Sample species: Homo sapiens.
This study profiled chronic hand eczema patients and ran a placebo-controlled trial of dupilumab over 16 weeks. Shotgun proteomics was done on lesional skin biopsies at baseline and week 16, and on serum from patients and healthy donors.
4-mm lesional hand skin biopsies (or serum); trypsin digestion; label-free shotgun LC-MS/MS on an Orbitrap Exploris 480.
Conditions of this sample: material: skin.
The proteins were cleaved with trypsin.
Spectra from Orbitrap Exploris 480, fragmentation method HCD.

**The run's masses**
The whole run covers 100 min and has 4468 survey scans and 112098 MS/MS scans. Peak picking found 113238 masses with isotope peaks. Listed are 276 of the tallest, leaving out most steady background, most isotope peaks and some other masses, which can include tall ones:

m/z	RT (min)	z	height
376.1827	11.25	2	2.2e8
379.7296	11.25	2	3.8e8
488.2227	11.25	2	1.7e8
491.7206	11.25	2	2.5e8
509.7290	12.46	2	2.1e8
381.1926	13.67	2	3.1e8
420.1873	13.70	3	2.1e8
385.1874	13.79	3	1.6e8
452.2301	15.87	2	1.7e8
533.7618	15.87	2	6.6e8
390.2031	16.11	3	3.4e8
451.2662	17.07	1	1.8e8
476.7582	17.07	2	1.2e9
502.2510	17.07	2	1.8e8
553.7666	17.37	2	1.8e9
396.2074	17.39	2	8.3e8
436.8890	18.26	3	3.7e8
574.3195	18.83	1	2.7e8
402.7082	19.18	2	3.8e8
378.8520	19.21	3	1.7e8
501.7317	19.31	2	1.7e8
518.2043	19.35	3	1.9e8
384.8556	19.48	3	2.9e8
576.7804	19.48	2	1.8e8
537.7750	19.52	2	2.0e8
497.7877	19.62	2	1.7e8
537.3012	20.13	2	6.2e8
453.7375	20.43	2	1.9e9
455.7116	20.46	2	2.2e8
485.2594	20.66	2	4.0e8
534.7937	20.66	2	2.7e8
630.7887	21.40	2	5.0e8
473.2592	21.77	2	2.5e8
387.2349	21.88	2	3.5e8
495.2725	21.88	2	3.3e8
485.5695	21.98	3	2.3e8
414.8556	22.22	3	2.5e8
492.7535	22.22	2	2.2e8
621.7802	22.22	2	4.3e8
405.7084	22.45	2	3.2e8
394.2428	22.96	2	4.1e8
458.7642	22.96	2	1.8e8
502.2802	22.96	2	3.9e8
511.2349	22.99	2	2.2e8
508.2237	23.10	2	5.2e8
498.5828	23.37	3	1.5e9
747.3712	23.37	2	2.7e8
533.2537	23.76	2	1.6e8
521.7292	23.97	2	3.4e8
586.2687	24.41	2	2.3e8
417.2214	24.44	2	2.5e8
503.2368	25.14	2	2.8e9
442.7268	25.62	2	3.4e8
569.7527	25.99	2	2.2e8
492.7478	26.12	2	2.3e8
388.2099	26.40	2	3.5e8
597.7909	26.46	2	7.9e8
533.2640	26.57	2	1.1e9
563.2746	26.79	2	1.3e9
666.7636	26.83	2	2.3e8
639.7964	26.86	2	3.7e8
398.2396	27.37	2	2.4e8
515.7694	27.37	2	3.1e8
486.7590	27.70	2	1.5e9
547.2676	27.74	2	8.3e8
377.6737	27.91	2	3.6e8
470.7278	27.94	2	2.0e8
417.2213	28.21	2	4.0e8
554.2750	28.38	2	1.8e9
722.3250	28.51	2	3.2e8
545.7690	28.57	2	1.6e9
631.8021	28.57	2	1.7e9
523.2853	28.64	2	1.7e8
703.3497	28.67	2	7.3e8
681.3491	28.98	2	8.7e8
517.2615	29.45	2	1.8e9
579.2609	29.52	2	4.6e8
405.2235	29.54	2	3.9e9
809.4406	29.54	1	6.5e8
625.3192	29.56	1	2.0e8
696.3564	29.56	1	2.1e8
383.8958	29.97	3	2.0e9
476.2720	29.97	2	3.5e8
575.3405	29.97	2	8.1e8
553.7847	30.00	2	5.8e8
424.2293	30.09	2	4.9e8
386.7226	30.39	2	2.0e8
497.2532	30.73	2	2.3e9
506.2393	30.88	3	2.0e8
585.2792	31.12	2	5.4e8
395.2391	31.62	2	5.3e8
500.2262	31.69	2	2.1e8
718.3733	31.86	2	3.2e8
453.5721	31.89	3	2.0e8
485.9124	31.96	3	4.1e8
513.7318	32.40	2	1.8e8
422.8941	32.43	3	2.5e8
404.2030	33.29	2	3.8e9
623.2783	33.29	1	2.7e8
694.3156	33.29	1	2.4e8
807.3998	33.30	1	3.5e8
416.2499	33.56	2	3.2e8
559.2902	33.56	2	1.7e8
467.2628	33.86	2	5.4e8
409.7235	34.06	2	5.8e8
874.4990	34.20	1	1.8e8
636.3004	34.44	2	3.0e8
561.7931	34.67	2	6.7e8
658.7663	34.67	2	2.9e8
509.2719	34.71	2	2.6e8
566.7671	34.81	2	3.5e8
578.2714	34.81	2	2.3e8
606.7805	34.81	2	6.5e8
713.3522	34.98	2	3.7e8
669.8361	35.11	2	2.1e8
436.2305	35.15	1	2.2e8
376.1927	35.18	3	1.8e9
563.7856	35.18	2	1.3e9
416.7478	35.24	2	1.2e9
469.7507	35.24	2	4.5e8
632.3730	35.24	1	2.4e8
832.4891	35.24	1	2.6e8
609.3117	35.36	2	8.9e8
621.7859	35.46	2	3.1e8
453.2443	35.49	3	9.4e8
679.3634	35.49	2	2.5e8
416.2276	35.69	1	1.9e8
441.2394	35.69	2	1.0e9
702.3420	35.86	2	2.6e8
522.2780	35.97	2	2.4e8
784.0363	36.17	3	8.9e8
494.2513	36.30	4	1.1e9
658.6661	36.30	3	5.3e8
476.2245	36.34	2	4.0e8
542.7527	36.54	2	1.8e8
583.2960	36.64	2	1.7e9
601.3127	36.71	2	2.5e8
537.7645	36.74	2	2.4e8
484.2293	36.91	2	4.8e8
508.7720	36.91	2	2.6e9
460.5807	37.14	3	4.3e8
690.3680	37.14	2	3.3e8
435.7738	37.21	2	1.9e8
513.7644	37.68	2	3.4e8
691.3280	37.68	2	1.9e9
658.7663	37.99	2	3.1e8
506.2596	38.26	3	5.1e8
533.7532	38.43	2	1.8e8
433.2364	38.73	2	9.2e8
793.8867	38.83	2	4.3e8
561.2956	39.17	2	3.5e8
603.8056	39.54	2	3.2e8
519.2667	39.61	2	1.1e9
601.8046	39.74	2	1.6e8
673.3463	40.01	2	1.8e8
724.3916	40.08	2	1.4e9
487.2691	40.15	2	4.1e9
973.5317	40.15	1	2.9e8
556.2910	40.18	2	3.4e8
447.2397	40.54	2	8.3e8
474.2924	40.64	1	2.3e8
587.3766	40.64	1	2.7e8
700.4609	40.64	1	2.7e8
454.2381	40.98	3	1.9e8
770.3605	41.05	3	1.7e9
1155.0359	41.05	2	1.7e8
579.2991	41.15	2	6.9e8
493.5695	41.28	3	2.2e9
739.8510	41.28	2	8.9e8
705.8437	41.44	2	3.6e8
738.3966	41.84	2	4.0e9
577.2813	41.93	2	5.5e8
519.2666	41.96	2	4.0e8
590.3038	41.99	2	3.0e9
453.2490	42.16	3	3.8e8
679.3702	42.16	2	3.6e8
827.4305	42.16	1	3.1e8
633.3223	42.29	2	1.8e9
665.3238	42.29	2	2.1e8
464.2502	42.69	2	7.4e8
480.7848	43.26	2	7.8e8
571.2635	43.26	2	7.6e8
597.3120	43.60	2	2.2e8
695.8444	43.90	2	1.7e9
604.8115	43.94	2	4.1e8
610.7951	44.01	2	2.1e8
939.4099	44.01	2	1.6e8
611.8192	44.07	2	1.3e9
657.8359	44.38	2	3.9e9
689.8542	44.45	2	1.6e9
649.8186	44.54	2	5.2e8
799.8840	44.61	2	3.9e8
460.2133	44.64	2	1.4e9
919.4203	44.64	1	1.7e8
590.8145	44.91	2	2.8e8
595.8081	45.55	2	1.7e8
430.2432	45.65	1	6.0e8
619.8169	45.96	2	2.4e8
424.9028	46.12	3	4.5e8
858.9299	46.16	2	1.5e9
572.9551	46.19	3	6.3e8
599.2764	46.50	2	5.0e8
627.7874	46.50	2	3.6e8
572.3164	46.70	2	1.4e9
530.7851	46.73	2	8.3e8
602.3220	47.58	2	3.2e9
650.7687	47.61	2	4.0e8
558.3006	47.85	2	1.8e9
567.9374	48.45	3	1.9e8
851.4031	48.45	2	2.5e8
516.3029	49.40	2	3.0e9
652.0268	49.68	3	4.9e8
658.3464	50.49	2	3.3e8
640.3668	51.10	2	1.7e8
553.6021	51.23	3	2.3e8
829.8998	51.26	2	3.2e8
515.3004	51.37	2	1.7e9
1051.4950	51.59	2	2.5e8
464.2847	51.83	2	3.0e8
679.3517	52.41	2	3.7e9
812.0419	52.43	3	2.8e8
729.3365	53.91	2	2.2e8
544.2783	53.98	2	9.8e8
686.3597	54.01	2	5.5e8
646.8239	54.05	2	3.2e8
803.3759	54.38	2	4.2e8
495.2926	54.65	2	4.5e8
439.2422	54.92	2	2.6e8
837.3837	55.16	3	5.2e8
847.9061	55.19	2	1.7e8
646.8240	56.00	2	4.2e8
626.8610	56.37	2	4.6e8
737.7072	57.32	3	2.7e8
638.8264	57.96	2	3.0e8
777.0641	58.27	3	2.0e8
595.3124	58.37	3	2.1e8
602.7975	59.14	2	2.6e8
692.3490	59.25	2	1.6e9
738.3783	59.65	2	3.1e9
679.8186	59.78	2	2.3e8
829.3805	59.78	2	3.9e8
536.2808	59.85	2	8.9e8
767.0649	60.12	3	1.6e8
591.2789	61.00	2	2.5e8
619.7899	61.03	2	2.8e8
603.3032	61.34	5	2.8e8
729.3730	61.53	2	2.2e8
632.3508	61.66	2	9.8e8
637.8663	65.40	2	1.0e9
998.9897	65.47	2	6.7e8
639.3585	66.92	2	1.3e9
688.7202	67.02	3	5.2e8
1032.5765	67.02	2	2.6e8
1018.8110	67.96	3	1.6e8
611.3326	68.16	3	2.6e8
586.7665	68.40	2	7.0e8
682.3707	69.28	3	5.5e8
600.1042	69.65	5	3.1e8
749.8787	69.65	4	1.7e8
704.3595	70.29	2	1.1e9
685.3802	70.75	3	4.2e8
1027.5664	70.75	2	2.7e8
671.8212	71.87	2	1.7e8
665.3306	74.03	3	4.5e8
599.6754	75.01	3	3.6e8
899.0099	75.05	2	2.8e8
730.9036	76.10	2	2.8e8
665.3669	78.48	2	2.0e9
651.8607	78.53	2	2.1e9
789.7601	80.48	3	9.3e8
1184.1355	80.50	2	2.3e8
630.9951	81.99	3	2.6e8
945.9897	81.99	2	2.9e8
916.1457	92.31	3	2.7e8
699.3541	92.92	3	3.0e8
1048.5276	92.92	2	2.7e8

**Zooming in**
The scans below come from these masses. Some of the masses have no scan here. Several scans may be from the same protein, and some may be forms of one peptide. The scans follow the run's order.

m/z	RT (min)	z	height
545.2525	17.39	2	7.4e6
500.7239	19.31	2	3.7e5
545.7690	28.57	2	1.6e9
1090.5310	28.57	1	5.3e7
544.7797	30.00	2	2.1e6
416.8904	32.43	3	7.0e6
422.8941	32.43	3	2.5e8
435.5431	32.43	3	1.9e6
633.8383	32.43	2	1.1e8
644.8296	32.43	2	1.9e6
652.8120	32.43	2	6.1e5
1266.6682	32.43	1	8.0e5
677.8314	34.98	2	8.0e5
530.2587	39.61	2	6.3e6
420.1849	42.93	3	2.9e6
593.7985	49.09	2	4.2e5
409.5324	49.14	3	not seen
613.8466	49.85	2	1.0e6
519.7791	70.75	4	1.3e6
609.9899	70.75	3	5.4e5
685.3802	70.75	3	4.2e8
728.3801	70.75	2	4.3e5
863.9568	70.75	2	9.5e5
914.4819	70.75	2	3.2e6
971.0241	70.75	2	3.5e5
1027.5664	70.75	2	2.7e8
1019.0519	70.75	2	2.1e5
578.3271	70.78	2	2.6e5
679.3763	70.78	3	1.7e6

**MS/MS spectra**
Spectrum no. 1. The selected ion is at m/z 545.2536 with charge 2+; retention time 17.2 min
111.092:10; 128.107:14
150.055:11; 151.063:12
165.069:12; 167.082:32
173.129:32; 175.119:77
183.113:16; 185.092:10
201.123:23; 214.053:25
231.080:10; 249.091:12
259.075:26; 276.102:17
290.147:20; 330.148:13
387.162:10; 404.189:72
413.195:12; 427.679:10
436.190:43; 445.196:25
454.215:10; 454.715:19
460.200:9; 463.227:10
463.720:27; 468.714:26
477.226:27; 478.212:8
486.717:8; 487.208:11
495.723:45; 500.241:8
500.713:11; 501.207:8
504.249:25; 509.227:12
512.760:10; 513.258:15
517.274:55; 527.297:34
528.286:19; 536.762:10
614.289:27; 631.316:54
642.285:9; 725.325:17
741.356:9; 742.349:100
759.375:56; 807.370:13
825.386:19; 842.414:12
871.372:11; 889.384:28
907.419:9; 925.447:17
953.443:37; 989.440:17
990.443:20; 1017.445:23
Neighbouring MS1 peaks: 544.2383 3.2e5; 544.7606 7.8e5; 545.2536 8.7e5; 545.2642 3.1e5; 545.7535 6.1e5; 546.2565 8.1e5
Fragment matches: 173.129 (a2), 175.119 (y1), 183.113 (b2-H2O), 201.123 (b2), 231.080 (internal-M[+15.9949]Q[-17.0265]-CO), 249.091 (internal-TM[+15.9949]), 259.075 (internal-M[+15.9949]Q[-17.0265]), 290.147 (y2), 330.148 (b3-H2O), 387.162 (y3-NH3), 404.189 (y3), 413.195 (y7-CH4SO++), 436.190 (y7-H2O++), 445.196 (y7++), 463.720 (y8-CH4SO++), 486.717 (y8-H2O++), 487.208 (y8-NH3++), 495.723 (y8++), 500.241 (y4-NH3), 513.258 (p-CH4SO++), 517.274 (y4), 614.289 (y5-NH3), 631.316 (y5), 725.325 (y6-NH3), 742.349 (y6), 825.386 (y7-CH4SO), 871.372 (y7-H2O), 889.384 (y7)
Top hit: VTM[+15.9949]Q[-17.0265]NLNDR (0.50); alternatively VTM[+15.9949]QN[-17.0265]LNDR (0.20)
These differ only in where the modification sits.
Source protein: Keratin, type I cytoskeletal 14 (KRT14, P02533) (or a close relative), if the peptide is right

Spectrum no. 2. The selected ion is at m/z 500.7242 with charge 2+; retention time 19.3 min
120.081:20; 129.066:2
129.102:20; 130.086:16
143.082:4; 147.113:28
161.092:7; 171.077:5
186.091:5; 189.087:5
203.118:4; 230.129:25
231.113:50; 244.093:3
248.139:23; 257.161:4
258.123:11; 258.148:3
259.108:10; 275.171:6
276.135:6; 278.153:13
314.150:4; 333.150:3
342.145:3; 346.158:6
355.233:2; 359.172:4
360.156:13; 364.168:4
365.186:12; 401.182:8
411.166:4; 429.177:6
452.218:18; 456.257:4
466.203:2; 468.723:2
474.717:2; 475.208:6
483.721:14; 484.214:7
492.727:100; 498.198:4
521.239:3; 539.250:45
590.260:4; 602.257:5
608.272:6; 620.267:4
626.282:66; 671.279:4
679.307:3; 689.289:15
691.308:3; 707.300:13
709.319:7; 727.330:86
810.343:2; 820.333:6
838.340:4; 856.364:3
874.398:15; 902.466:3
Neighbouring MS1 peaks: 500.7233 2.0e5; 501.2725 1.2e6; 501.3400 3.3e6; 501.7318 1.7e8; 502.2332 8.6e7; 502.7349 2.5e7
Fragment matches: 120.081 (imm. F), 129.102 (y1-H2O), 130.086 (y1-NH3), 147.113 (y1), 248.139 (a2), 258.123 (b2-H2O), 259.108 (b2-NH3), 276.135 (b2), 342.145 (b3-NH3), 359.172 (b3), 429.177 (b4-NH3), 468.723 (p-CH4SO++), 602.257 (b6-H2O), 620.267 (b6), 679.307 (a7), 689.289 (b7-H2O), 707.300 (b7)
Top hit: QFT[-18.0106]SSSSM[+15.9949]K (0.40); alternatively QFTS[-18.0106]SSSM[+15.9949]K (0.30); alternatively QFTSSS[-18.0106]SM[+15.9949]K (0.05); alternatively QFTSS[-18.0106]SSM[+15.9949]K (0.05)
These differ only in where the modification sits.
Source protein: Keratin, type I cytoskeletal 14 (KRT14, P02533) (or a close relative)

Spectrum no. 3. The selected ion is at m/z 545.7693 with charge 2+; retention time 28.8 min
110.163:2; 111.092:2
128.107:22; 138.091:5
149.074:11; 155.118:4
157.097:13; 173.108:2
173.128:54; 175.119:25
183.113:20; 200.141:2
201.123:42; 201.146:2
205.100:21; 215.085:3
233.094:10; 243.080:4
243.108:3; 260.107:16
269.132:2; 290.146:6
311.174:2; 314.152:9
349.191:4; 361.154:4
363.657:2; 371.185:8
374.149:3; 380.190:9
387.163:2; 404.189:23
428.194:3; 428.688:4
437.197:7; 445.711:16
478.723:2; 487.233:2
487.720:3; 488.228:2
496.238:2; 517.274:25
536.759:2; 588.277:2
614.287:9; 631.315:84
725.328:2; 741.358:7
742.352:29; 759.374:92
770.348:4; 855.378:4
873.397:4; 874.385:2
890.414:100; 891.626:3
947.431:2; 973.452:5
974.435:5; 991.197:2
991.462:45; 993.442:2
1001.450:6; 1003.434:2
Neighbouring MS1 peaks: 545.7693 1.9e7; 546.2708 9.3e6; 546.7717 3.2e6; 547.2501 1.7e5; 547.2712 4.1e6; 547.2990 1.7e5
Fragment matches: 173.128 (a2), 175.119 (y1), 183.113 (b2-H2O), 201.123 (b2), 205.100 (internal-TM-CO), 215.085 (internal-TM-H2O), 233.094 (internal-TM), 243.108 (internal-QN), 260.107 (internal-MQ), 290.146 (y2), 314.152 (b3-H2O), 361.154 (internal-TMQ), 371.185 (y6-H2O++), 374.149 (internal-MQN), 380.190 (y6++), 387.163 (y3-NH3), 404.189 (y3), 437.197 (y7-NH3++), 445.711 (y7++), 487.233 (y8-H2O++), 487.720 (y8-NH3++), 496.238 (y8++), 517.274 (y4), 536.759 (p-H2O++), 614.287 (y5-NH3), 631.315 (y5), 741.358 (y6-H2O), 742.352 (y6-NH3), 759.374 (y6), 890.414 (y7), 973.452 (y8-H2O), 974.435 (y8-NH3), 991.462 (y8)
Top hit: VTMQNLNDR (0.99)
Source protein: Keratin, type I cytoskeletal 14 (KRT14, P02533) (or a close relative)

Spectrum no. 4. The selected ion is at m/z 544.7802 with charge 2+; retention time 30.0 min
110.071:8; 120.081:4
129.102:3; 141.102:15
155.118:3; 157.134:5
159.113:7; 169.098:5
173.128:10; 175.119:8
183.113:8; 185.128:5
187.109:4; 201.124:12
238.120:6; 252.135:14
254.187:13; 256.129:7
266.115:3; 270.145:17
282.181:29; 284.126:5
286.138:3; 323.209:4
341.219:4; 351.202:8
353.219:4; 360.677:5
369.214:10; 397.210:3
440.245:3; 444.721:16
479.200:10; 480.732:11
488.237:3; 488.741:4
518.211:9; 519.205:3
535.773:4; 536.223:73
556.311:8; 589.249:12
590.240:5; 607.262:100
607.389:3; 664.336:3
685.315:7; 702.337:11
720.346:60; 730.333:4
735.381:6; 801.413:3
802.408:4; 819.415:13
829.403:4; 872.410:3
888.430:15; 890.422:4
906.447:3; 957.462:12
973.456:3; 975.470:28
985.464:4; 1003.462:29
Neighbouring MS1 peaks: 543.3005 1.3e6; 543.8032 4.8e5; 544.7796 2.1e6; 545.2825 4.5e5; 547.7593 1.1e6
Fragment matches: 141.102 (internal-S[-18.0106]V-CO), 157.134 (internal-LA-CO), 169.098 (internal-S[-18.0106]V), 173.128 (a2), 175.119 (y1), 183.113 (b2-H2O), 185.128 (internal-LA), 201.124 (b2), 238.120 (internal-SS[-18.0106]V-H2O), 252.135 (b3-H2O), 256.129 (internal-SS[-18.0106]V), 270.145 (b3), 282.181 (internal-S[-18.0106]VL), 341.219 (a4), 351.202 (b4-H2O), 353.219 (internal-S[-18.0106]VLA), 360.677 (y7++), 369.214 (b4), 444.721 (y9++), 479.200 (y4), 488.237 (y10++), 518.211 (y5-H2O), 535.773 (p-H2O++), 536.223 (y5), 589.249 (y6-H2O), 590.240 (y6-NH3), 607.262 (y6), 702.337 (y7-H2O), 720.346 (y7), 819.415 (y8), 888.430 (y9), 957.462 (y10-H2O), 975.470 (y10)
Top hit: ISS[-18.0106]VLAGGSC[+57.0215]R (0.90)
Source protein: Keratin, type I cytoskeletal 14 (KRT14, P02533) (or a close relative)

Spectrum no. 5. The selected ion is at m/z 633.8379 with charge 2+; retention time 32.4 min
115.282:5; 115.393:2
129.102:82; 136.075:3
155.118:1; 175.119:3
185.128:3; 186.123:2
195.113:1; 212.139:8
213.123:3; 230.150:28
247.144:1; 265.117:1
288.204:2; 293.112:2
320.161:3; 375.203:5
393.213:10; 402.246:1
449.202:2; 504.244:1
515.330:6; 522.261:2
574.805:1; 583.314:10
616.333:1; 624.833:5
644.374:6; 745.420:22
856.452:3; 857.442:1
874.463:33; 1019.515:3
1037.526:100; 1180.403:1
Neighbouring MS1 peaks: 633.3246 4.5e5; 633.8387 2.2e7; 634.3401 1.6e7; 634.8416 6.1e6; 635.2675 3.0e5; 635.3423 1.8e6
Fragment matches: 136.075 (imm. Y), 175.119 (y1), 212.139 (b2-H2O), 213.123 (b2-NH3), 230.150 (b2), 265.117 (internal-YE-CO), 288.204 (y2), 293.112 (internal-YE), 375.203 (b3-H2O), 393.213 (b3), 402.246 (y3), 504.244 (b4-H2O), 515.330 (y4), 522.261 (b4), 574.805 (y9-NH3++), 583.314 (y9++), 624.833 (p-H2O++), 644.374 (y5), 745.420 (y6), 856.452 (y7-H2O), 857.442 (y7-NH3), 874.463 (y7), 1019.515 (y8-H2O), 1037.526 (y8)
Top hit: TKYETELNLR (0.99)
Source protein: Keratin, type I cytoskeletal 14 (KRT14, P02533) (or a close relative)

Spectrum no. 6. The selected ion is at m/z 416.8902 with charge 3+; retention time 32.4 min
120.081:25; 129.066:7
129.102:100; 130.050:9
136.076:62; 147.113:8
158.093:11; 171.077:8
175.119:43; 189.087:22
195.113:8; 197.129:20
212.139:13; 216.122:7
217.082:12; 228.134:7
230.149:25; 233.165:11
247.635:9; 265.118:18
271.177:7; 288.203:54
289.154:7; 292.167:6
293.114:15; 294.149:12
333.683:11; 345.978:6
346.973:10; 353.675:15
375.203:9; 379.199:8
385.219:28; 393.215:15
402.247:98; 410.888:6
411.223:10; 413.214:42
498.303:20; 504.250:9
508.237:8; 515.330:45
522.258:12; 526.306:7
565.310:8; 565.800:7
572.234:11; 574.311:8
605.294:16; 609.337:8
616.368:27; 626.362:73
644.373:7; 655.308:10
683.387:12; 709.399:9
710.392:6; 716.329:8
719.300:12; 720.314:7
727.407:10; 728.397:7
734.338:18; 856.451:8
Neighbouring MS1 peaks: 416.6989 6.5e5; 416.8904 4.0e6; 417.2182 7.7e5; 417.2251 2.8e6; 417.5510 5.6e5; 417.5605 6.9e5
Compared with scan 5, the neutral mass is about 18.01 Da lighter. The peaks in common include scan 5's b2, b3, b4, y1, y2, y3, y4 and y5. Shifted by that mass, divided by the ion's charge: scan 5's y6 to 727.407, y7 to 856.451, y9++ to 574.311.
Fragment matches: 136.076 (imm. Y), 158.093 (y1-NH3), 175.119 (y1), 212.139 (b2-H2O), 228.134 (internal-LN), 230.149 (b2), 265.118 (internal-YE-CO), 271.177 (y2-NH3), 288.203 (y2), 292.167 (internal-KY), 293.114 (internal-YE), 294.149 (b5-H2O++), 375.203 (b3-H2O), 385.219 (y3-NH3), 393.215 (b3), 402.247 (y3), 410.888 (p-H2O+++), 498.303 (y4-NH3), 504.250 (b4-H2O), 515.330 (y4), 522.258 (b4), 565.310 (y9-H2O++), 565.800 (y9-NH3++), 574.311 (y9++), 605.294 (b5), 626.362 (y5-H2O), 644.373 (y5), 709.399 (y6-H2O), 710.392 (y6-NH3), 716.329 (b6-H2O), 727.407 (y6), 734.338 (b6), 856.451 (y7)
Top hit: TKYET[-18.0106]ELNLR (0.55); alternatively TKYETE[-18.0106]LNLR (0.35)
These differ only in where the modification sits.
Source protein: Keratin, type I cytoskeletal 14 (KRT14, P02533) (or a close relative)

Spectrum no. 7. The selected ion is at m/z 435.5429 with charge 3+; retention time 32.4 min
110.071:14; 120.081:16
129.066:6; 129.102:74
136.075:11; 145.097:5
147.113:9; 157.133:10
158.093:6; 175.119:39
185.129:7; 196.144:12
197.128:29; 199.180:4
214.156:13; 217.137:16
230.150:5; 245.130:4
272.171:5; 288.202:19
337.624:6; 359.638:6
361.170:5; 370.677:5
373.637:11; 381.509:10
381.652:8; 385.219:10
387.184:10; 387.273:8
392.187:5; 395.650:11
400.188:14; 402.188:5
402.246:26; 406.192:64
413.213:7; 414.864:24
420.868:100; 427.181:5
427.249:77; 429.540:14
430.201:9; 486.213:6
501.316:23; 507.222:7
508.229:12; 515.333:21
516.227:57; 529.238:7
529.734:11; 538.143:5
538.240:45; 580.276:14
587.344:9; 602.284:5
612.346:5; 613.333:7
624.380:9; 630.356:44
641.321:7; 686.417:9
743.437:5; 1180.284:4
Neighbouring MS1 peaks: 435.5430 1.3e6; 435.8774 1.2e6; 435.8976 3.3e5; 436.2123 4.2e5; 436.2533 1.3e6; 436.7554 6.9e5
Against scan 5, this peptide measures about 37.95 Da heavier. The peaks in common include scan 5's b2, y1, y2, y3 and y4. Moved by the same mass, divided by the ion's charge: scan 5's y9++ to 602.284.
Fragment matches: 136.075 (imm. Y), 158.093 (y1-NH3), 175.119 (y1), 230.150 (b2), 288.202 (y2), 385.219 (y3-NH3), 392.187 (y6++), 395.650 (b6++), 402.246 (y3), 429.540 (p-H2O+++), 515.333 (y4), 529.238 (y8-H2O++), 538.240 (y8++), 602.284 (y9++)
Top hit: TKYETELNLR and a calcium ion in place of two protons (+37.947 Da), position not fixed by the fragments (0.90)
Source protein: Keratin, type I cytoskeletal 14 (KRT14, P02533) (or a close relative)

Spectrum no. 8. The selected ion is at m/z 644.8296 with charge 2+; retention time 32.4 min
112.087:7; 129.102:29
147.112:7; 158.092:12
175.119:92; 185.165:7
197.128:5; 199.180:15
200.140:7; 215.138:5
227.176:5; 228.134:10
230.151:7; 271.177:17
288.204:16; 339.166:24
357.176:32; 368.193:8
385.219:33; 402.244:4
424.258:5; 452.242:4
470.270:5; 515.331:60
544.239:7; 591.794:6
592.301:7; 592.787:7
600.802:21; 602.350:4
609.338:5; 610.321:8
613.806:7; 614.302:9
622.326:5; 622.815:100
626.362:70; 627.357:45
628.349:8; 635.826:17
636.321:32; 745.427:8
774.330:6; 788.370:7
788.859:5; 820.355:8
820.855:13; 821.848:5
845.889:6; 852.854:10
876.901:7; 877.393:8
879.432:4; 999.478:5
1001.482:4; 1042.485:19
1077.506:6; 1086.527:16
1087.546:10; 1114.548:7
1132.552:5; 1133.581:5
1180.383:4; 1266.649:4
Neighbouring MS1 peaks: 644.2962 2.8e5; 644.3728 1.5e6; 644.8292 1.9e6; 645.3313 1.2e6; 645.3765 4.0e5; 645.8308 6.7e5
Against scan 5, this peptide measures about 21.98 Da heavier. Recurring here: that scan's b2, y1, y2, y3, y4 and y6. Moved by the same mass: that scan's b4 to 544.239.
Fragment matches: 112.087 (imm. R-NH3), 158.092 (y1-NH3), 175.119 (y1), 200.140 (internal-LN-CO), 228.134 (internal-LN), 230.151 (b2), 271.177 (y2-NH3), 288.204 (y2), 339.166 (internal-ELN-H2O), 357.176 (internal-ELN), 385.219 (y3-NH3), 402.244 (y3), 515.331 (y4), 544.239 (b4), 626.362 (y5-H2O), 635.826 (p-H2O++), 636.321 (p-NH3++), 745.427 (y6), 774.330 (b6), 1042.485 (y8-NH3), 1114.548 (b9)
Top hit: TKYETELNLR and a sodium ion in place of a proton (+21.982 Da), position not fixed by the fragments (0.90)
Source protein: Keratin, type I cytoskeletal 14 (KRT14, P02533) (or a close relative)

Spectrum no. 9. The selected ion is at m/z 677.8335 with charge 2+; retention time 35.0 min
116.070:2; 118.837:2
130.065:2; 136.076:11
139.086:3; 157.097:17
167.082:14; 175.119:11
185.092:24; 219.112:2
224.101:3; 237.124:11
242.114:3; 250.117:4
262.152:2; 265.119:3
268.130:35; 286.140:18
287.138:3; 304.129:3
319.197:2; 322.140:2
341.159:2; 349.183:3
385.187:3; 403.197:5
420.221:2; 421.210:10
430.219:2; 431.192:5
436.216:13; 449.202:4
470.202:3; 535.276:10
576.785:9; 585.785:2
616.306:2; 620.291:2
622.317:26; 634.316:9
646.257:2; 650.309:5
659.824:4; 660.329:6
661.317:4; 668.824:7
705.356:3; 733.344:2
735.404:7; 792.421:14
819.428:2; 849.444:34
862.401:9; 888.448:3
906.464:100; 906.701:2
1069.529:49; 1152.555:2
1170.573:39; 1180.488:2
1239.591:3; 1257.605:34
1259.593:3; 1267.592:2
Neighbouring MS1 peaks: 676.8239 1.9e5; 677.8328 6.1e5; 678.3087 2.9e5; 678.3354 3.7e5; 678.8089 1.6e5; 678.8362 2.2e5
Fragment matches: 136.076 (imm. Y), 157.097 (a2), 167.082 (b2-H2O), 175.119 (y1), 185.092 (b2), 237.124 (internal-TY-CO), 262.152 (y2), 265.119 (internal-TY), 268.130 (b3-H2O), 286.140 (b3), 304.129 (internal-TYG-H2O), 322.140 (internal-TYG), 349.183 (y3), 421.210 (a4), 431.192 (b4-H2O), 436.216 (y4), 449.202 (b4), 576.785 (y12-H2O++), 585.785 (y12++), 622.317 (y6), 668.824 (p-H2O++), 705.356 (a8), 733.344 (b8), 735.404 (y7), 792.421 (y8), 849.444 (y9), 888.448 (y10-H2O), 906.464 (y10), 1069.529 (y11), 1152.555 (y12-H2O), 1170.573 (y12), 1239.591 (y13-H2O), 1257.605 (y13)
Top hit: PSTYGGGLSVSSSR (0.99)
Source protein: Keratin, type I cytoskeletal 14 (KRT14, P02533) (or a close relative)

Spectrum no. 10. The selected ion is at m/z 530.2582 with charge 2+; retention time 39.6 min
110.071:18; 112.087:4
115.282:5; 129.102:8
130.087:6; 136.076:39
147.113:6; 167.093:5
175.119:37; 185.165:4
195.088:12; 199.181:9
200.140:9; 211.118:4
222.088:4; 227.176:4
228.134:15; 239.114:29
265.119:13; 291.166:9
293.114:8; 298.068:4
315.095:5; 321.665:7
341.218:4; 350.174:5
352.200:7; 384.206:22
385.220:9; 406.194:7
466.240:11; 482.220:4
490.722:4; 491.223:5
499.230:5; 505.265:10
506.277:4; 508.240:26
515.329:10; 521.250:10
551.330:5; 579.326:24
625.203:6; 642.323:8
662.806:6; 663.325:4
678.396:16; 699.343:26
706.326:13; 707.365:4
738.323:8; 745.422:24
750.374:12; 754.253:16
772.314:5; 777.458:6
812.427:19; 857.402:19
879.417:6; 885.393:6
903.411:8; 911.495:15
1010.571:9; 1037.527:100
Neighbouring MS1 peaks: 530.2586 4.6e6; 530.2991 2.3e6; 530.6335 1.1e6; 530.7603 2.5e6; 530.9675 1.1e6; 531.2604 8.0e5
Against scan 8, the neutral mass is about 229.14 Da lighter. The peaks in common include that scan's y1, y4 and y6. Shifted by that mass: that scan's b4 to 315.095 (b2 here), b9 to 885.393 (b7 here).
Fragment matches: 112.087 (imm. R-NH3), 136.076 (imm. Y), 175.119 (y1), 315.095 (b2), 385.220 (y3-NH3), 515.329 (y4), 521.250 (p-H2O++), 745.422 (y6), 772.314 (b6), 857.402 (a7), 879.417 (y7-NH3), 885.393 (b7)
Top hit: YETELNLR and a sodium ion in place of a proton (+21.982 Da), position not fixed by the fragments (0.90)
Source protein: Keratin, type I cytoskeletal 14 (KRT14, P02533) (or a close relative)

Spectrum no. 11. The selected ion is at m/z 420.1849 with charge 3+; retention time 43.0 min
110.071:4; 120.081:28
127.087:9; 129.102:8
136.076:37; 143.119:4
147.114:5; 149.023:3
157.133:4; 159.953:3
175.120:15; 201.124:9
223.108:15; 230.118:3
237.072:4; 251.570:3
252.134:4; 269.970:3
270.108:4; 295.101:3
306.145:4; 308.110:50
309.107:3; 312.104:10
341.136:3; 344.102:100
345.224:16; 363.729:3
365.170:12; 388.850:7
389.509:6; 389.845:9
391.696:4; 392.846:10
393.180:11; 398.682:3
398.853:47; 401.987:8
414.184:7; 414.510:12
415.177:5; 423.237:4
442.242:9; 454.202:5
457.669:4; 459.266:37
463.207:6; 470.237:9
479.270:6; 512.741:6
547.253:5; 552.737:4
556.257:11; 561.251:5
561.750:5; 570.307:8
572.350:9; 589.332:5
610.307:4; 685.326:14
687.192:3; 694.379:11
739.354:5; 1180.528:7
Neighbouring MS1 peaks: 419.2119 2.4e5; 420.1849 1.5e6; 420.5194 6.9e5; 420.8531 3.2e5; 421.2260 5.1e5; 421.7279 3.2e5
Fragment matches: 175.120 (y1), 306.145 (a3), 345.224 (y3), 398.682 (y7++), 398.853 (p-CH4SO+++), 414.184 (p-H2O+++), 414.510 (p-NH3+++), 442.242 (y4-NH3), 454.202 (y8-H2O++), 459.266 (y4), 463.207 (y8++), 512.741 (y9++), 547.253 (y10-H2O++), 556.257 (y10++), 572.350 (y5), 687.192 (b6)
Top hit: M[+15.9949]SVEADINGLR with a calcium ion in place of two protons (+37.947 Da) (unlocalised) (0.90)
Source protein: Keratin, type I cytoskeletal 14 (KRT14, P02533) (or a close relative)

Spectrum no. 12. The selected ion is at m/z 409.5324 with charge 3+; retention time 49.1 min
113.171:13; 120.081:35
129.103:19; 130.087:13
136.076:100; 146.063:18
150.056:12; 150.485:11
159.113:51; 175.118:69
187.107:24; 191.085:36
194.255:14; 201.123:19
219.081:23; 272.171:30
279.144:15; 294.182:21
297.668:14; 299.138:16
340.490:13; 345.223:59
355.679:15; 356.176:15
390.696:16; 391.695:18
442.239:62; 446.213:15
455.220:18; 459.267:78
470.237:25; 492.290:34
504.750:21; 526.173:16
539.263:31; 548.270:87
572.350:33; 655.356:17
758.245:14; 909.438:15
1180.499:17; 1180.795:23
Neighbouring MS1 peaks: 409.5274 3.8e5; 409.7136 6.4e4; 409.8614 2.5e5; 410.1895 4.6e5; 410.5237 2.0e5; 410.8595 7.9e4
Against scan 11, the neutral mass is about 31.96 Da lighter. Shared peaks include that scan's y1, y3, y4 and y5.
Fragment matches: 159.113 (internal-SV-CO), 175.118 (y1), 187.107 (internal-SV), 191.085 (a2), 219.081 (b2), 345.223 (y3), 390.696 (y7++), 442.239 (y4-NH3), 446.213 (y8-H2O++), 455.220 (y8++), 459.267 (y4), 504.750 (y9++), 539.263 (y10-H2O++), 548.270 (y10++), 572.350 (y5), 909.438 (y8)
Top hit: MSVEADINGLR + a sodium ion in place of a proton (+21.982 Da) (site open) (0.90)
Source protein: Keratin, type I cytoskeletal 14 (KRT14, P02533) (or a close relative)

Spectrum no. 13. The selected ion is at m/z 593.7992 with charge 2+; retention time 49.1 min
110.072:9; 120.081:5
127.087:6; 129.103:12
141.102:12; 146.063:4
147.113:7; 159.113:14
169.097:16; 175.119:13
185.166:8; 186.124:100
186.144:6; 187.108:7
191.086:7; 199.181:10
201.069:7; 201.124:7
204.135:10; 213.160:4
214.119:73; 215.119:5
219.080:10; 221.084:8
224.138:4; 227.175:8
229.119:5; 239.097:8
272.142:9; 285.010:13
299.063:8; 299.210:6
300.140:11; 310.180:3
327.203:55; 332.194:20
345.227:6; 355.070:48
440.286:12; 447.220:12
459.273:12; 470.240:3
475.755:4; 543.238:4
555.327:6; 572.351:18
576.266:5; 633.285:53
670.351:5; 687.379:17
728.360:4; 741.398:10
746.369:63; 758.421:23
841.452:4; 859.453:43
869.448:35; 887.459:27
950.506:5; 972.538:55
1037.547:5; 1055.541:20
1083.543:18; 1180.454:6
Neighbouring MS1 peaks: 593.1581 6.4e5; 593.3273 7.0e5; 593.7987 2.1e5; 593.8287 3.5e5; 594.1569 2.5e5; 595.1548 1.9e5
Against scan 12, this peptide measures about 39.99 Da lighter. Shared peaks include scan 12's b2, y1, y3, y4 and y5. Moved by the same mass: scan 12's y8 to 869.448.
Fragment matches: 175.119 (y1), 191.086 (a2), 201.069 (b2-H2O), 219.080 (b2), 300.140 (b3-H2O), 345.227 (y3), 459.273 (y4), 475.755 (y9-H2O++), 555.327 (y5-NH3), 572.351 (y5), 670.351 (y6-NH3), 687.379 (y6), 741.398 (y7-NH3), 758.421 (y7), 869.448 (y8), 950.506 (y9-H2O), 1037.547 (y10-H2O), 1055.541 (y10)
Top hit: MSVE[-18.0106]ADINGLR (0.80); alternatively MS[-18.0106]VEADINGLR (0.05)
These differ only in where the modification sits.
Source protein: Keratin, type I cytoskeletal 14 (KRT14, P02533) (or a close relative)

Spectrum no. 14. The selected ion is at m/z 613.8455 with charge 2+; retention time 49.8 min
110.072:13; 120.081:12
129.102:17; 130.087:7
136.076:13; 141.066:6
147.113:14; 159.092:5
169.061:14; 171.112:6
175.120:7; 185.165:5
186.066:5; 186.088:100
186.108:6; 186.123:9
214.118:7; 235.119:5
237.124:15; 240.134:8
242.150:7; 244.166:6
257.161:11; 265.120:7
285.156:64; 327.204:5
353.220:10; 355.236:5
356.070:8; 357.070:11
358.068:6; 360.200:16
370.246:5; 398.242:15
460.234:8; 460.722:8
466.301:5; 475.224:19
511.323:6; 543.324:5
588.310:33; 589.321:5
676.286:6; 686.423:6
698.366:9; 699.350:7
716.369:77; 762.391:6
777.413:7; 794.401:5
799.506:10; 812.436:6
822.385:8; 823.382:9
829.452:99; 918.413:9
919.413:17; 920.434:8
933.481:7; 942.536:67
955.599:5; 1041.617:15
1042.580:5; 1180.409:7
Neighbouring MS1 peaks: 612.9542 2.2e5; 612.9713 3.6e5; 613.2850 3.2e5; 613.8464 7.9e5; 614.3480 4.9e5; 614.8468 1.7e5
Fragment matches: 169.061 (b2-NH3), 175.120 (y1), 186.088 (b2), 186.123 (internal-NV-CO), 214.118 (internal-NV), 242.150 (internal-LQ), 257.161 (a3), 285.156 (b3), 327.204 (internal-NVL), 355.236 (internal-LLQ), 360.200 (y3), 370.246 (a4), 398.242 (b4), 475.224 (y4), 511.323 (b5), 588.310 (y5), 698.366 (y6-H2O), 699.350 (y6-NH3), 716.369 (y6), 829.452 (y7), 942.536 (y8)
Top hit: ANVLLQIDNAR (0.50); alternatively ANVILQIDNAR (0.50)
I/L variants: identical fragment masses.
Source protein: Keratin, type I cytoskeletal 14 (KRT14, P02533) (or a close relative)

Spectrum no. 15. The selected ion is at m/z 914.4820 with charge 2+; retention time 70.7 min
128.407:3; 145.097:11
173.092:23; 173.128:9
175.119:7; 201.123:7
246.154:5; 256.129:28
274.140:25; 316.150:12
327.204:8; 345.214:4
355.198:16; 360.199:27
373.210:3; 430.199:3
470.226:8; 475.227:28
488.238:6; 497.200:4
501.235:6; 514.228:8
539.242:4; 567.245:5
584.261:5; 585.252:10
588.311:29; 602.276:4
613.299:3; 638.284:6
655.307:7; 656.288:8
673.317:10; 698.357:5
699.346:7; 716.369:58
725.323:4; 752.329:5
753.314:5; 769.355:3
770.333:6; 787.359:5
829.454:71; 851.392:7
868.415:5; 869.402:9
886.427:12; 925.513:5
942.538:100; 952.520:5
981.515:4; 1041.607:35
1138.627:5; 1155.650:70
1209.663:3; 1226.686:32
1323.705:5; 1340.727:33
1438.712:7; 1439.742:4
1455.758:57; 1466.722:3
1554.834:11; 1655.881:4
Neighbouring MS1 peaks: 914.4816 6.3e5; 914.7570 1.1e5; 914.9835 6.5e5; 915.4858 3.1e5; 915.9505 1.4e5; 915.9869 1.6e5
Fragment matches: 145.097 (a2), 173.092 (b2), 173.128 (internal-TV-CO), 175.119 (y1), 201.123 (internal-TV), 246.154 (y2), 256.129 (b3-H2O), 274.140 (b3), 316.150 (internal-TVD), 327.204 (internal-NVL), 345.214 (a4), 355.198 (b4-H2O), 360.199 (y3), 373.210 (b4), 470.226 (b5-H2O), 475.227 (y4), 488.238 (b5), 585.252 (b6-NH3), 588.311 (y5), 602.276 (b6), 655.307 (b7-H2O), 656.288 (b7-NH3), 673.317 (b7), 698.357 (y6-H2O), 699.346 (y6-NH3), 716.369 (y6), 769.355 (b8-H2O), 770.333 (b8-NH3), 787.359 (b8), 829.454 (y7), 868.415 (b9-H2O), 869.402 (b9-NH3), 886.427 (b9), 925.513 (y8-NH3), 942.538 (y8), 1041.607 (y9), 1138.627 (y10-NH3), 1155.650 (y10), 1209.663 (y11-NH3), 1226.686 (y11), 1323.705 (y12-NH3), 1340.727 (y12), 1455.758 (y13), 1554.834 (y14), 1655.881 (y15)
Top hit: TATVDNANVLLQIDNAR (0.99)
Source protein: Keratin, type I cytoskeletal 14 (KRT14, P02533) (or a close relative)

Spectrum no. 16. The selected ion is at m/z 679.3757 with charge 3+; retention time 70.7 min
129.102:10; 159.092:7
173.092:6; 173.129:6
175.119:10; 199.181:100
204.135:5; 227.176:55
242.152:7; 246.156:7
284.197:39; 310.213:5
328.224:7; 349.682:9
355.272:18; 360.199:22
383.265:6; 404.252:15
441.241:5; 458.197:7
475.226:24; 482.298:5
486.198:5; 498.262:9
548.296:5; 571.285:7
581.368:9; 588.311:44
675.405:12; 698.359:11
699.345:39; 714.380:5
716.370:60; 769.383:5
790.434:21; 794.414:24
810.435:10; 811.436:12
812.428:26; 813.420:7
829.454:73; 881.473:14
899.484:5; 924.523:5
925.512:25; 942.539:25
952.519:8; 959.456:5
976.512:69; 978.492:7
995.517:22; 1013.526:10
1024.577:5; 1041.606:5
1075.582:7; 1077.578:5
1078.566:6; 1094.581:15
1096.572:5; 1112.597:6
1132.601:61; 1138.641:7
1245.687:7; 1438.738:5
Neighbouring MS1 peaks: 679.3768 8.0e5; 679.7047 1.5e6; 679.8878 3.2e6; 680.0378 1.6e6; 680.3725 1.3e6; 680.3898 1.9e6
Fragment matches: nothing assigned
Top hit: unassigned

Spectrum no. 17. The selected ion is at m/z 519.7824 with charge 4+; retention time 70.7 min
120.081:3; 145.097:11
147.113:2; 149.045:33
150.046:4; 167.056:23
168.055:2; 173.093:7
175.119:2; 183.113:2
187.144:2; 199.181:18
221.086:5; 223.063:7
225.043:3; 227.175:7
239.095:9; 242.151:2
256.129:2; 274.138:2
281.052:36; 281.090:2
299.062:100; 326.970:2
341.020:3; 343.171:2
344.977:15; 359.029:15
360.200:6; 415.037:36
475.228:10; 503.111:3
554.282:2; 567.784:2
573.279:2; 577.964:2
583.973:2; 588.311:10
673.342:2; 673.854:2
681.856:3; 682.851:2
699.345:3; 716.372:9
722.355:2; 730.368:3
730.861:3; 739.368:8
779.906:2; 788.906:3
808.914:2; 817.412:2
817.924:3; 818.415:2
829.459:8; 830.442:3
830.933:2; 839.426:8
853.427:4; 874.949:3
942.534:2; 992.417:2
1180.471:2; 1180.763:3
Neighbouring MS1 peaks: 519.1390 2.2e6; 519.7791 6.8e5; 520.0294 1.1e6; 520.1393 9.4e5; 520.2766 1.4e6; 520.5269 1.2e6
Relative to scan 15, this peptide measures about 248.15 Da heavier. The two peak together, so the shorter may have broken off the longer in the ion source. The peaks in common include that scan's y1, y3, y4, y5, y6, y7 and y8.
Fragment matches: 175.119 (y1), 199.181 (a2), 227.175 (b2), 256.129 (internal-TAT-H2O), 274.138 (internal-TAT), 343.171 (y3-NH3), 360.200 (y3), 475.228 (y4), 588.311 (y5), 699.345 (y6-NH3), 716.372 (y6), 730.368 (y13-H2O++), 730.861 (y13-NH3++), 739.368 (y13++), 779.906 (y14-H2O++), 788.906 (y14++), 829.459 (y7), 830.933 (y15-NH3++), 839.426 (y15++), 874.949 (y16++), 942.534 (y8)
Top hit: ILTATVDNANVLLQIDNAR plus a sodium ion in place of a proton (+21.982 Da), site not determined (0.90)
Source protein: Keratin, type I cytoskeletal 14 (KRT14, P02533) (or a close relative)

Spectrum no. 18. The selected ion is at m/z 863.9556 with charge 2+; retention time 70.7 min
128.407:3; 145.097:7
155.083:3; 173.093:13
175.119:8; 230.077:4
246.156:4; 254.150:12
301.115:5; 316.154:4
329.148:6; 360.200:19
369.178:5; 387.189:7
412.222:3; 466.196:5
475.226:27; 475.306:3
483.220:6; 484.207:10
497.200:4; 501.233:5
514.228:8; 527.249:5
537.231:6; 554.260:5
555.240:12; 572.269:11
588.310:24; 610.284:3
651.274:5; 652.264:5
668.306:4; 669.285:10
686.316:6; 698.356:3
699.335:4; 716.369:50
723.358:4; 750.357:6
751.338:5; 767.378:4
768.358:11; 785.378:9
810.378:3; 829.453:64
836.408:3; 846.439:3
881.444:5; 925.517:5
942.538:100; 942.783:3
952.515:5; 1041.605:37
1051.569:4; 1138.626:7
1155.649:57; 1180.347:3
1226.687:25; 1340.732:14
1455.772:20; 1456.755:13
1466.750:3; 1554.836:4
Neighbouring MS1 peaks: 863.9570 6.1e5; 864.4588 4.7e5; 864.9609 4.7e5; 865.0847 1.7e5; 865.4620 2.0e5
Against scan 15, the neutral mass is about 101.05 Da lighter. The two peak together, so the shorter may have broken off the longer in the ion source. Recurring here: that scan's y7, y8, y9, y10, y11, y12, y13 and y14. Moved by the same mass: that scan's b3 to 173.093 (b2 here), b5 to 387.189 (b4 here), b6 to 501.233 (b5 here), b7 to 572.269 (b6 here), b8 to 686.316 (b7 here).
Fragment matches: 145.097 (a2), 155.083 (b2-H2O), 173.093 (b2), 175.119 (y1), 230.077 (internal-DN), 246.156 (y2), 254.150 (b3-H2O), 301.115 (internal-DNA), 329.148 (internal-VDN), 360.200 (y3), 369.178 (b4-H2O), 387.189 (b4), 475.226 (y4), 483.220 (b5-H2O), 484.207 (b5-NH3), 501.233 (b5), 554.260 (b6-H2O), 555.240 (b6-NH3), 572.269 (b6), 588.310 (y5), 668.306 (b7-H2O), 669.285 (b7-NH3), 686.316 (b7), 698.356 (y6-H2O), 699.335 (y6-NH3), 716.369 (y6), 767.378 (b8-H2O), 768.358 (b8-NH3), 785.378 (b8), 829.453 (y7), 881.444 (b9-NH3), 925.517 (y8-NH3), 942.538 (y8), 1041.605 (y9), 1138.626 (y10-NH3), 1155.649 (y10), 1226.687 (y11), 1340.732 (y12), 1455.772 (y13), 1554.836 (y14)
Top hit: ATVDNANVLLQIDNAR (0.99)
Source protein: Keratin, type I cytoskeletal 14 (KRT14, P02533) (or a close relative)

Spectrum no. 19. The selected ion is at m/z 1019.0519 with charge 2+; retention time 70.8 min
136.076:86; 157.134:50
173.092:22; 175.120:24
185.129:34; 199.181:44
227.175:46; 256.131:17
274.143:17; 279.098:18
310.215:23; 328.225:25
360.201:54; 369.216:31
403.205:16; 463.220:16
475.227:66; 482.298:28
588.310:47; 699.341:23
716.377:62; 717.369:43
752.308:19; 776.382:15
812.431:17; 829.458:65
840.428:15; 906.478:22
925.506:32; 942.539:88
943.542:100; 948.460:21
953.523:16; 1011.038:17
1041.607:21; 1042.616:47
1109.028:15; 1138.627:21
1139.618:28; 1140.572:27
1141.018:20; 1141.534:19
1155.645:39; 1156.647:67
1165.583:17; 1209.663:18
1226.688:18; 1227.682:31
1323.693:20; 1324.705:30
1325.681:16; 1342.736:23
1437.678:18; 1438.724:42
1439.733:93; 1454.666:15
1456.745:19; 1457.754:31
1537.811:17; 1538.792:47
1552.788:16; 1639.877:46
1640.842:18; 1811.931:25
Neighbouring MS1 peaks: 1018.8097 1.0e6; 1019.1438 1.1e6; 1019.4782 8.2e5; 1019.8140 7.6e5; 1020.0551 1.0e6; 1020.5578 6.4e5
Compared with scan 17, this peptide measures about 39.01 Da lighter. Shared peaks include that scan's b2, y1, y3, y4, y5, y6, y7 and y8.
Fragment matches: 173.092 (internal-TA), 175.120 (y1), 199.181 (a2), 227.175 (b2), 256.131 (internal-TAT-H2O), 274.143 (internal-TAT), 310.215 (b3-H2O), 328.225 (b3), 360.201 (y3), 475.227 (y4), 482.298 (b5-H2O), 588.310 (y5), 699.341 (y6-NH3), 716.377 (y6), 812.431 (y7-NH3), 829.458 (y7), 925.506 (y8-NH3), 942.539 (y8), 943.542 (y8 iso1), 953.523 (y18-H2O++), 1041.607 (y9), 1138.627 (y10-NH3), 1155.645 (y10), 1209.663 (y11-NH3), 1226.688 (y11), 1323.693 (y12), 1324.705 (y12 iso1), 1438.724 (y13), 1537.811 (y14)
Top hit: ILTATVDN[-17.0265]ANVLLQIDNAR (0.70)
Source protein: Keratin, type I cytoskeletal 14 (KRT14, P02533) (or a close relative), if the peptide is right

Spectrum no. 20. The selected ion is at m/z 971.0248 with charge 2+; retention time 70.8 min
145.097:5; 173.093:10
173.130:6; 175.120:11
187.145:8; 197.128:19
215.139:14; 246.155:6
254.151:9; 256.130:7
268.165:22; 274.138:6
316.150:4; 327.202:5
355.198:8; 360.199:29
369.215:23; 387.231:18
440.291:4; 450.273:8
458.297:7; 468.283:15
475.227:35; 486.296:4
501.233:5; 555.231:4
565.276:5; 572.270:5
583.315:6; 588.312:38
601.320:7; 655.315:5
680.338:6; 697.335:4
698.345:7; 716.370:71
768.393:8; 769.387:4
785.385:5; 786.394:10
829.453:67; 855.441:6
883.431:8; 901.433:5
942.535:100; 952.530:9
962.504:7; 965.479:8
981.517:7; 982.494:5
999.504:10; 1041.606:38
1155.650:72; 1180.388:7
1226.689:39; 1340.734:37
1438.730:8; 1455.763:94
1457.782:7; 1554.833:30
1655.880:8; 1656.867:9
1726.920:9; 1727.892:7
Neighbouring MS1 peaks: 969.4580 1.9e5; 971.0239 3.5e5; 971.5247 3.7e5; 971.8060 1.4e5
Compared with scan 15, this peptide measures about 113.09 Da heavier. The two peak together, so the shorter may have broken off the longer in the ion source. The peaks in common include that scan's y8, y9, y10, y11, y12, y13, y14 and y15. Moved by the same mass: scan 15's b3 to 387.231 (b4 here), b4 to 486.296 (b5 here), b5 to 601.320 (b6 here), b7 to 786.394 (b8 here), b9 to 999.504 (b10 here).
Fragment matches: 145.097 (internal-TA-CO), 173.093 (internal-TA), 175.120 (y1), 187.145 (a2), 197.128 (b2-H2O), 215.139 (b2), 246.155 (y2), 256.130 (internal-TAT-H2O), 268.165 (b3-H2O), 274.138 (internal-TAT), 316.150 (internal-TVD), 327.202 (internal-NVL), 360.199 (y3), 369.215 (b4-H2O), 387.231 (b4), 440.291 (internal-NVLL), 458.297 (a5), 468.283 (b5-H2O), 475.227 (y4), 486.296 (b5), 583.315 (b6-H2O), 588.312 (y5), 601.320 (b6), 698.345 (b7-NH3), 716.370 (y6), 768.393 (b8-H2O), 769.387 (b8-NH3), 786.394 (b8), 829.453 (y7), 855.441 (y16-NH3++), 883.431 (b9-NH3), 942.535 (y8), 962.504 (p-NH3++), 981.517 (b10-H2O), 982.494 (b10-NH3), 999.504 (b10), 1041.606 (y9), 1155.650 (y10), 1226.689 (y11), 1340.734 (y12), 1438.730 (y13-NH3), 1455.763 (y13), 1554.833 (y14), 1655.880 (y15), 1726.920 (y16)
Top hit: LTATVDNANVLLQIDNAR (0.99)
Source protein: Keratin, type I cytoskeletal 14 (KRT14, P02533) (or a close relative)

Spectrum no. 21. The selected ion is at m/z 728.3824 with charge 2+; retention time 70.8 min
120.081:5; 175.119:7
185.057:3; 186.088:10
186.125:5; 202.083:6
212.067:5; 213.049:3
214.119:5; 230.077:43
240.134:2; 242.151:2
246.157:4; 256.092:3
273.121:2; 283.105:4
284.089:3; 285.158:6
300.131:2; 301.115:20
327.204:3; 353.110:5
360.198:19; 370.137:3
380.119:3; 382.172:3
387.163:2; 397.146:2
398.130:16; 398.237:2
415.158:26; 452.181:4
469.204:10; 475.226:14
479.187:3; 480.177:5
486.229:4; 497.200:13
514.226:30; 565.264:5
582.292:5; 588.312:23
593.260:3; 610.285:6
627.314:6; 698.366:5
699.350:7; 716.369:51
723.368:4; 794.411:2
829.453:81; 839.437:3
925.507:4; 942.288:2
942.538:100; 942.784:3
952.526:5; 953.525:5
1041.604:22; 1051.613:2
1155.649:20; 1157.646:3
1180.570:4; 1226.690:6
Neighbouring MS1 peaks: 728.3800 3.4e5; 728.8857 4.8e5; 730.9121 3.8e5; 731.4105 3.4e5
Against scan 18, the neutral mass is about 271.15 Da lighter. The two peak together, so the shorter may have broken off the longer in the ion source. Recurring here: that scan's y4, y5, y6, y7, y8, y9, y10 and y11. Shifted by that mass: that scan's b6 to 301.115 (b3 here), b8 to 514.226 (b5 here).
Fragment matches: 175.119 (y1), 186.088 (internal-NA), 186.125 (internal-NV-CO), 202.083 (a2), 212.067 (b2-H2O), 213.049 (b2-NH3), 214.119 (internal-NV), 230.077 (b2), 242.151 (internal-LQ), 246.157 (y2), 273.121 (a3), 283.105 (b3-H2O), 284.089 (b3-NH3), 285.158 (internal-ANV), 300.131 (internal-NAN), 301.115 (b3), 327.204 (internal-NVL), 360.198 (y3), 387.163 (a4), 397.146 (b4-H2O), 398.130 (b4-NH3), 415.158 (b4), 475.226 (y4), 486.229 (a5), 497.200 (b5-NH3), 514.226 (b5), 588.312 (y5), 610.285 (b6-NH3), 627.314 (b6), 698.366 (y6-H2O), 716.369 (y6), 723.368 (b7-NH3), 829.453 (y7), 925.507 (y8-NH3), 942.538 (y8), 1041.604 (y9), 1155.649 (y10), 1226.690 (y11)
Top hit: DNANVLLQIDNAR (0.99)
Source protein: Keratin, type I cytoskeletal 14 (KRT14, P02533) (or a close relative)

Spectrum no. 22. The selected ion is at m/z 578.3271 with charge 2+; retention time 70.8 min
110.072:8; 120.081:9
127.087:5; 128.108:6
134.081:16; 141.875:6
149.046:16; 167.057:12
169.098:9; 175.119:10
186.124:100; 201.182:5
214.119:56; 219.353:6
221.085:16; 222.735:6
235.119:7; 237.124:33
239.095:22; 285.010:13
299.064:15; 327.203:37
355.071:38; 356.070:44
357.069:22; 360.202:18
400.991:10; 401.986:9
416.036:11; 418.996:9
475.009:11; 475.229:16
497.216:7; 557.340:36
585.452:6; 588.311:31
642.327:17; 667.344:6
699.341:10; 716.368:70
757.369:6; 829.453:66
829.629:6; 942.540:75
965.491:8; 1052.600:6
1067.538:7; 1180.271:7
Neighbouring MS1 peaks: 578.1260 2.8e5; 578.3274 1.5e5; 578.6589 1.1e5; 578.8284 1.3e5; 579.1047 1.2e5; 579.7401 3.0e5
Fragment matches: 175.119 (y1), 186.124 (a2), 214.119 (b2), 327.203 (b3), 360.202 (y3), 475.229 (y4), 588.311 (y5), 699.341 (y6-NH3), 716.368 (y6), 829.453 (y7), 942.540 (y8)
Top hit: NVLLQIDNAR (0.50); alternatively NVILQIDNAR (0.50)
I/L variants: identical fragment masses.
Source protein: Keratin, type I cytoskeletal 14 (KRT14, P02533) (or a close relative)

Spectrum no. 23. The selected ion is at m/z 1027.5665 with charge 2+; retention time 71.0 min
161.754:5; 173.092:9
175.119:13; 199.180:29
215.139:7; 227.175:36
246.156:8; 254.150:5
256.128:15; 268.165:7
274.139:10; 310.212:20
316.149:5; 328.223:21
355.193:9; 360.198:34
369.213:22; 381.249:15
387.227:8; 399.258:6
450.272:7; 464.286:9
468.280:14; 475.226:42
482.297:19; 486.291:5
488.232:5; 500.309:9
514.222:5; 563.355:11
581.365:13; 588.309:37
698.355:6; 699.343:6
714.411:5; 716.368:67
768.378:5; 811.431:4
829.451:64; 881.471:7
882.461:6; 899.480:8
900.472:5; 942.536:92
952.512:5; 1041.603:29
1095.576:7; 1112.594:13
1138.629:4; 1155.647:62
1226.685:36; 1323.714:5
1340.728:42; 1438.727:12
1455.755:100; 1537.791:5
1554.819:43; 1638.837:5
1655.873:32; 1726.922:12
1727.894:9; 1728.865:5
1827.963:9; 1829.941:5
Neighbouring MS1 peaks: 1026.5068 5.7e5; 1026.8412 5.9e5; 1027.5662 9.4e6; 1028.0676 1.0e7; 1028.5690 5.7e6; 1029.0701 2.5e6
Relative to scan 17, the neutral mass is about 21.98 Da lighter. Shared peaks include that scan's b2, y1, y3, y4, y5, y6, y7 and y8.
Fragment matches: 173.092 (internal-TA), 175.119 (y1), 199.180 (a2), 215.139 (internal-LT), 227.175 (b2), 246.156 (y2), 256.128 (internal-TAT-H2O), 274.139 (internal-TAT), 310.212 (b3-H2O), 316.149 (internal-TVD), 328.223 (b3), 360.198 (y3), 381.249 (b4-H2O), 399.258 (b4), 475.226 (y4), 482.297 (b5-H2O), 500.309 (b5), 581.365 (b6-H2O), 588.309 (y5), 698.355 (y6-H2O), 699.343 (y6-NH3), 716.368 (y6), 829.451 (y7), 881.471 (b9-H2O), 882.461 (b9-NH3), 899.480 (b9), 942.536 (y8), 1041.603 (y9), 1095.576 (b11-NH3), 1112.594 (b11), 1138.629 (y10-NH3), 1155.647 (y10), 1226.685 (y11), 1340.728 (y12), 1438.727 (y13-NH3), 1455.755 (y13), 1537.791 (y14-NH3), 1554.819 (y14), 1638.837 (y15-NH3), 1655.873 (y15), 1726.922 (y16), 1827.963 (y17)
Top hit: ILTATVDNANVLLQIDNAR (0.99)
Source protein: Keratin, type I cytoskeletal 14 (KRT14, P02533) (or a close relative)

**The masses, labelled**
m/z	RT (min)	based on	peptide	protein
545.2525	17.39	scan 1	VTM[+15.9949]Q[-17.0265]NLNDR (uncertain)	KRT14 (or a close relative), if the peptide is right
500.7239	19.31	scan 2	QFT[-18.0106]SSSSM[+15.9949]K (site uncertain)	KRT14 (or a close relative)
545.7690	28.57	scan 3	VTMQNLNDR	KRT14 (or a close relative)
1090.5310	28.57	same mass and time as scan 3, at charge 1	VTMQNLNDR	KRT14 (or a close relative)
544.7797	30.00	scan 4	ISS[-18.0106]VLAGGSC[+57.0215]R	KRT14 (or a close relative)
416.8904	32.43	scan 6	TKYET[-18.0106]ELNLR (site uncertain)	KRT14 (or a close relative)
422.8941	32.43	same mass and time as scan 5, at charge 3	TKYETELNLR	KRT14 (or a close relative)
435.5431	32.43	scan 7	TKYETELNLR plus a calcium ion in place of two protons (+37.947 Da), site not determined	KRT14 (or a close relative)
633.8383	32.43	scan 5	TKYETELNLR	KRT14 (or a close relative)
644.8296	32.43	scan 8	TKYETELNLR, carrying a sodium ion in place of a proton (+21.982 Da) at an undetermined site	KRT14 (or a close relative)
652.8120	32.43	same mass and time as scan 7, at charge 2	TKYETELNLR with a calcium ion in place of two protons (+37.947 Da) (unlocalised)	KRT14 (or a close relative)
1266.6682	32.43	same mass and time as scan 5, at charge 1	TKYETELNLR	KRT14 (or a close relative)
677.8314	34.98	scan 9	PSTYGGGLSVSSSR	KRT14 (or a close relative)
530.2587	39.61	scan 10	YETELNLR + a sodium ion in place of a proton (+21.982 Da) (site open)	KRT14 (or a close relative)
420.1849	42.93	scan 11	M[+15.9949]SVEADINGLR plus a calcium ion in place of two protons (+37.947 Da), site not determined	KRT14 (or a close relative)
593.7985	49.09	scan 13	MSVE[-18.0106]ADINGLR (site uncertain)	KRT14 (or a close relative)
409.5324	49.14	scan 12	MSVEADINGLR with a sodium ion in place of a proton (+21.982 Da); the site is not settled	KRT14 (or a close relative)
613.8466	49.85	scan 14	ANVLLQIDNAR (I or L uncertain)	KRT14 (or a close relative)
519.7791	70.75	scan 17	ILTATVDNANVLLQIDNAR, carrying a sodium ion in place of a proton (+21.982 Da) at an undetermined site	KRT14 (or a close relative)
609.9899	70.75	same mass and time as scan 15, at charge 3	TATVDNANVLLQIDNAR	KRT14 (or a close relative)
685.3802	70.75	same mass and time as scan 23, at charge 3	ILTATVDNANVLLQIDNAR	KRT14 (or a close relative)
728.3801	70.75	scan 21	DNANVLLQIDNAR	KRT14 (or a close relative)
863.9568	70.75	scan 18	ATVDNANVLLQIDNAR	KRT14 (or a close relative)
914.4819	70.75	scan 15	TATVDNANVLLQIDNAR	KRT14 (or a close relative)
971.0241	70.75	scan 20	LTATVDNANVLLQIDNAR	KRT14 (or a close relative)
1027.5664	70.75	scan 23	ILTATVDNANVLLQIDNAR	KRT14 (or a close relative)
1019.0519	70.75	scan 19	ILTATVDN[-17.0265]ANVLLQIDNAR (uncertain)	KRT14 (or a close relative), if the peptide is right
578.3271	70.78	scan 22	NVLLQIDNAR (I or L uncertain)	KRT14 (or a close relative)
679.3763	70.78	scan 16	not assigned	-

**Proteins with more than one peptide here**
- Scans 2, 3, 4, 5, 6, 7, 8, 9, 10, 11, 12, 13, 14, 15, 17, 18, 20, 21, 22 and 23: 14 peptides of Keratin, type I cytoskeletal 14 (KRT14, P02533). These scans cover residues 7-15, 31-41, 43-56, 117-125, 176-194 and 202-222 of its 472 residues. 6 of the peptides could also come from a close relative. Scans 1 and 19 may belong here too.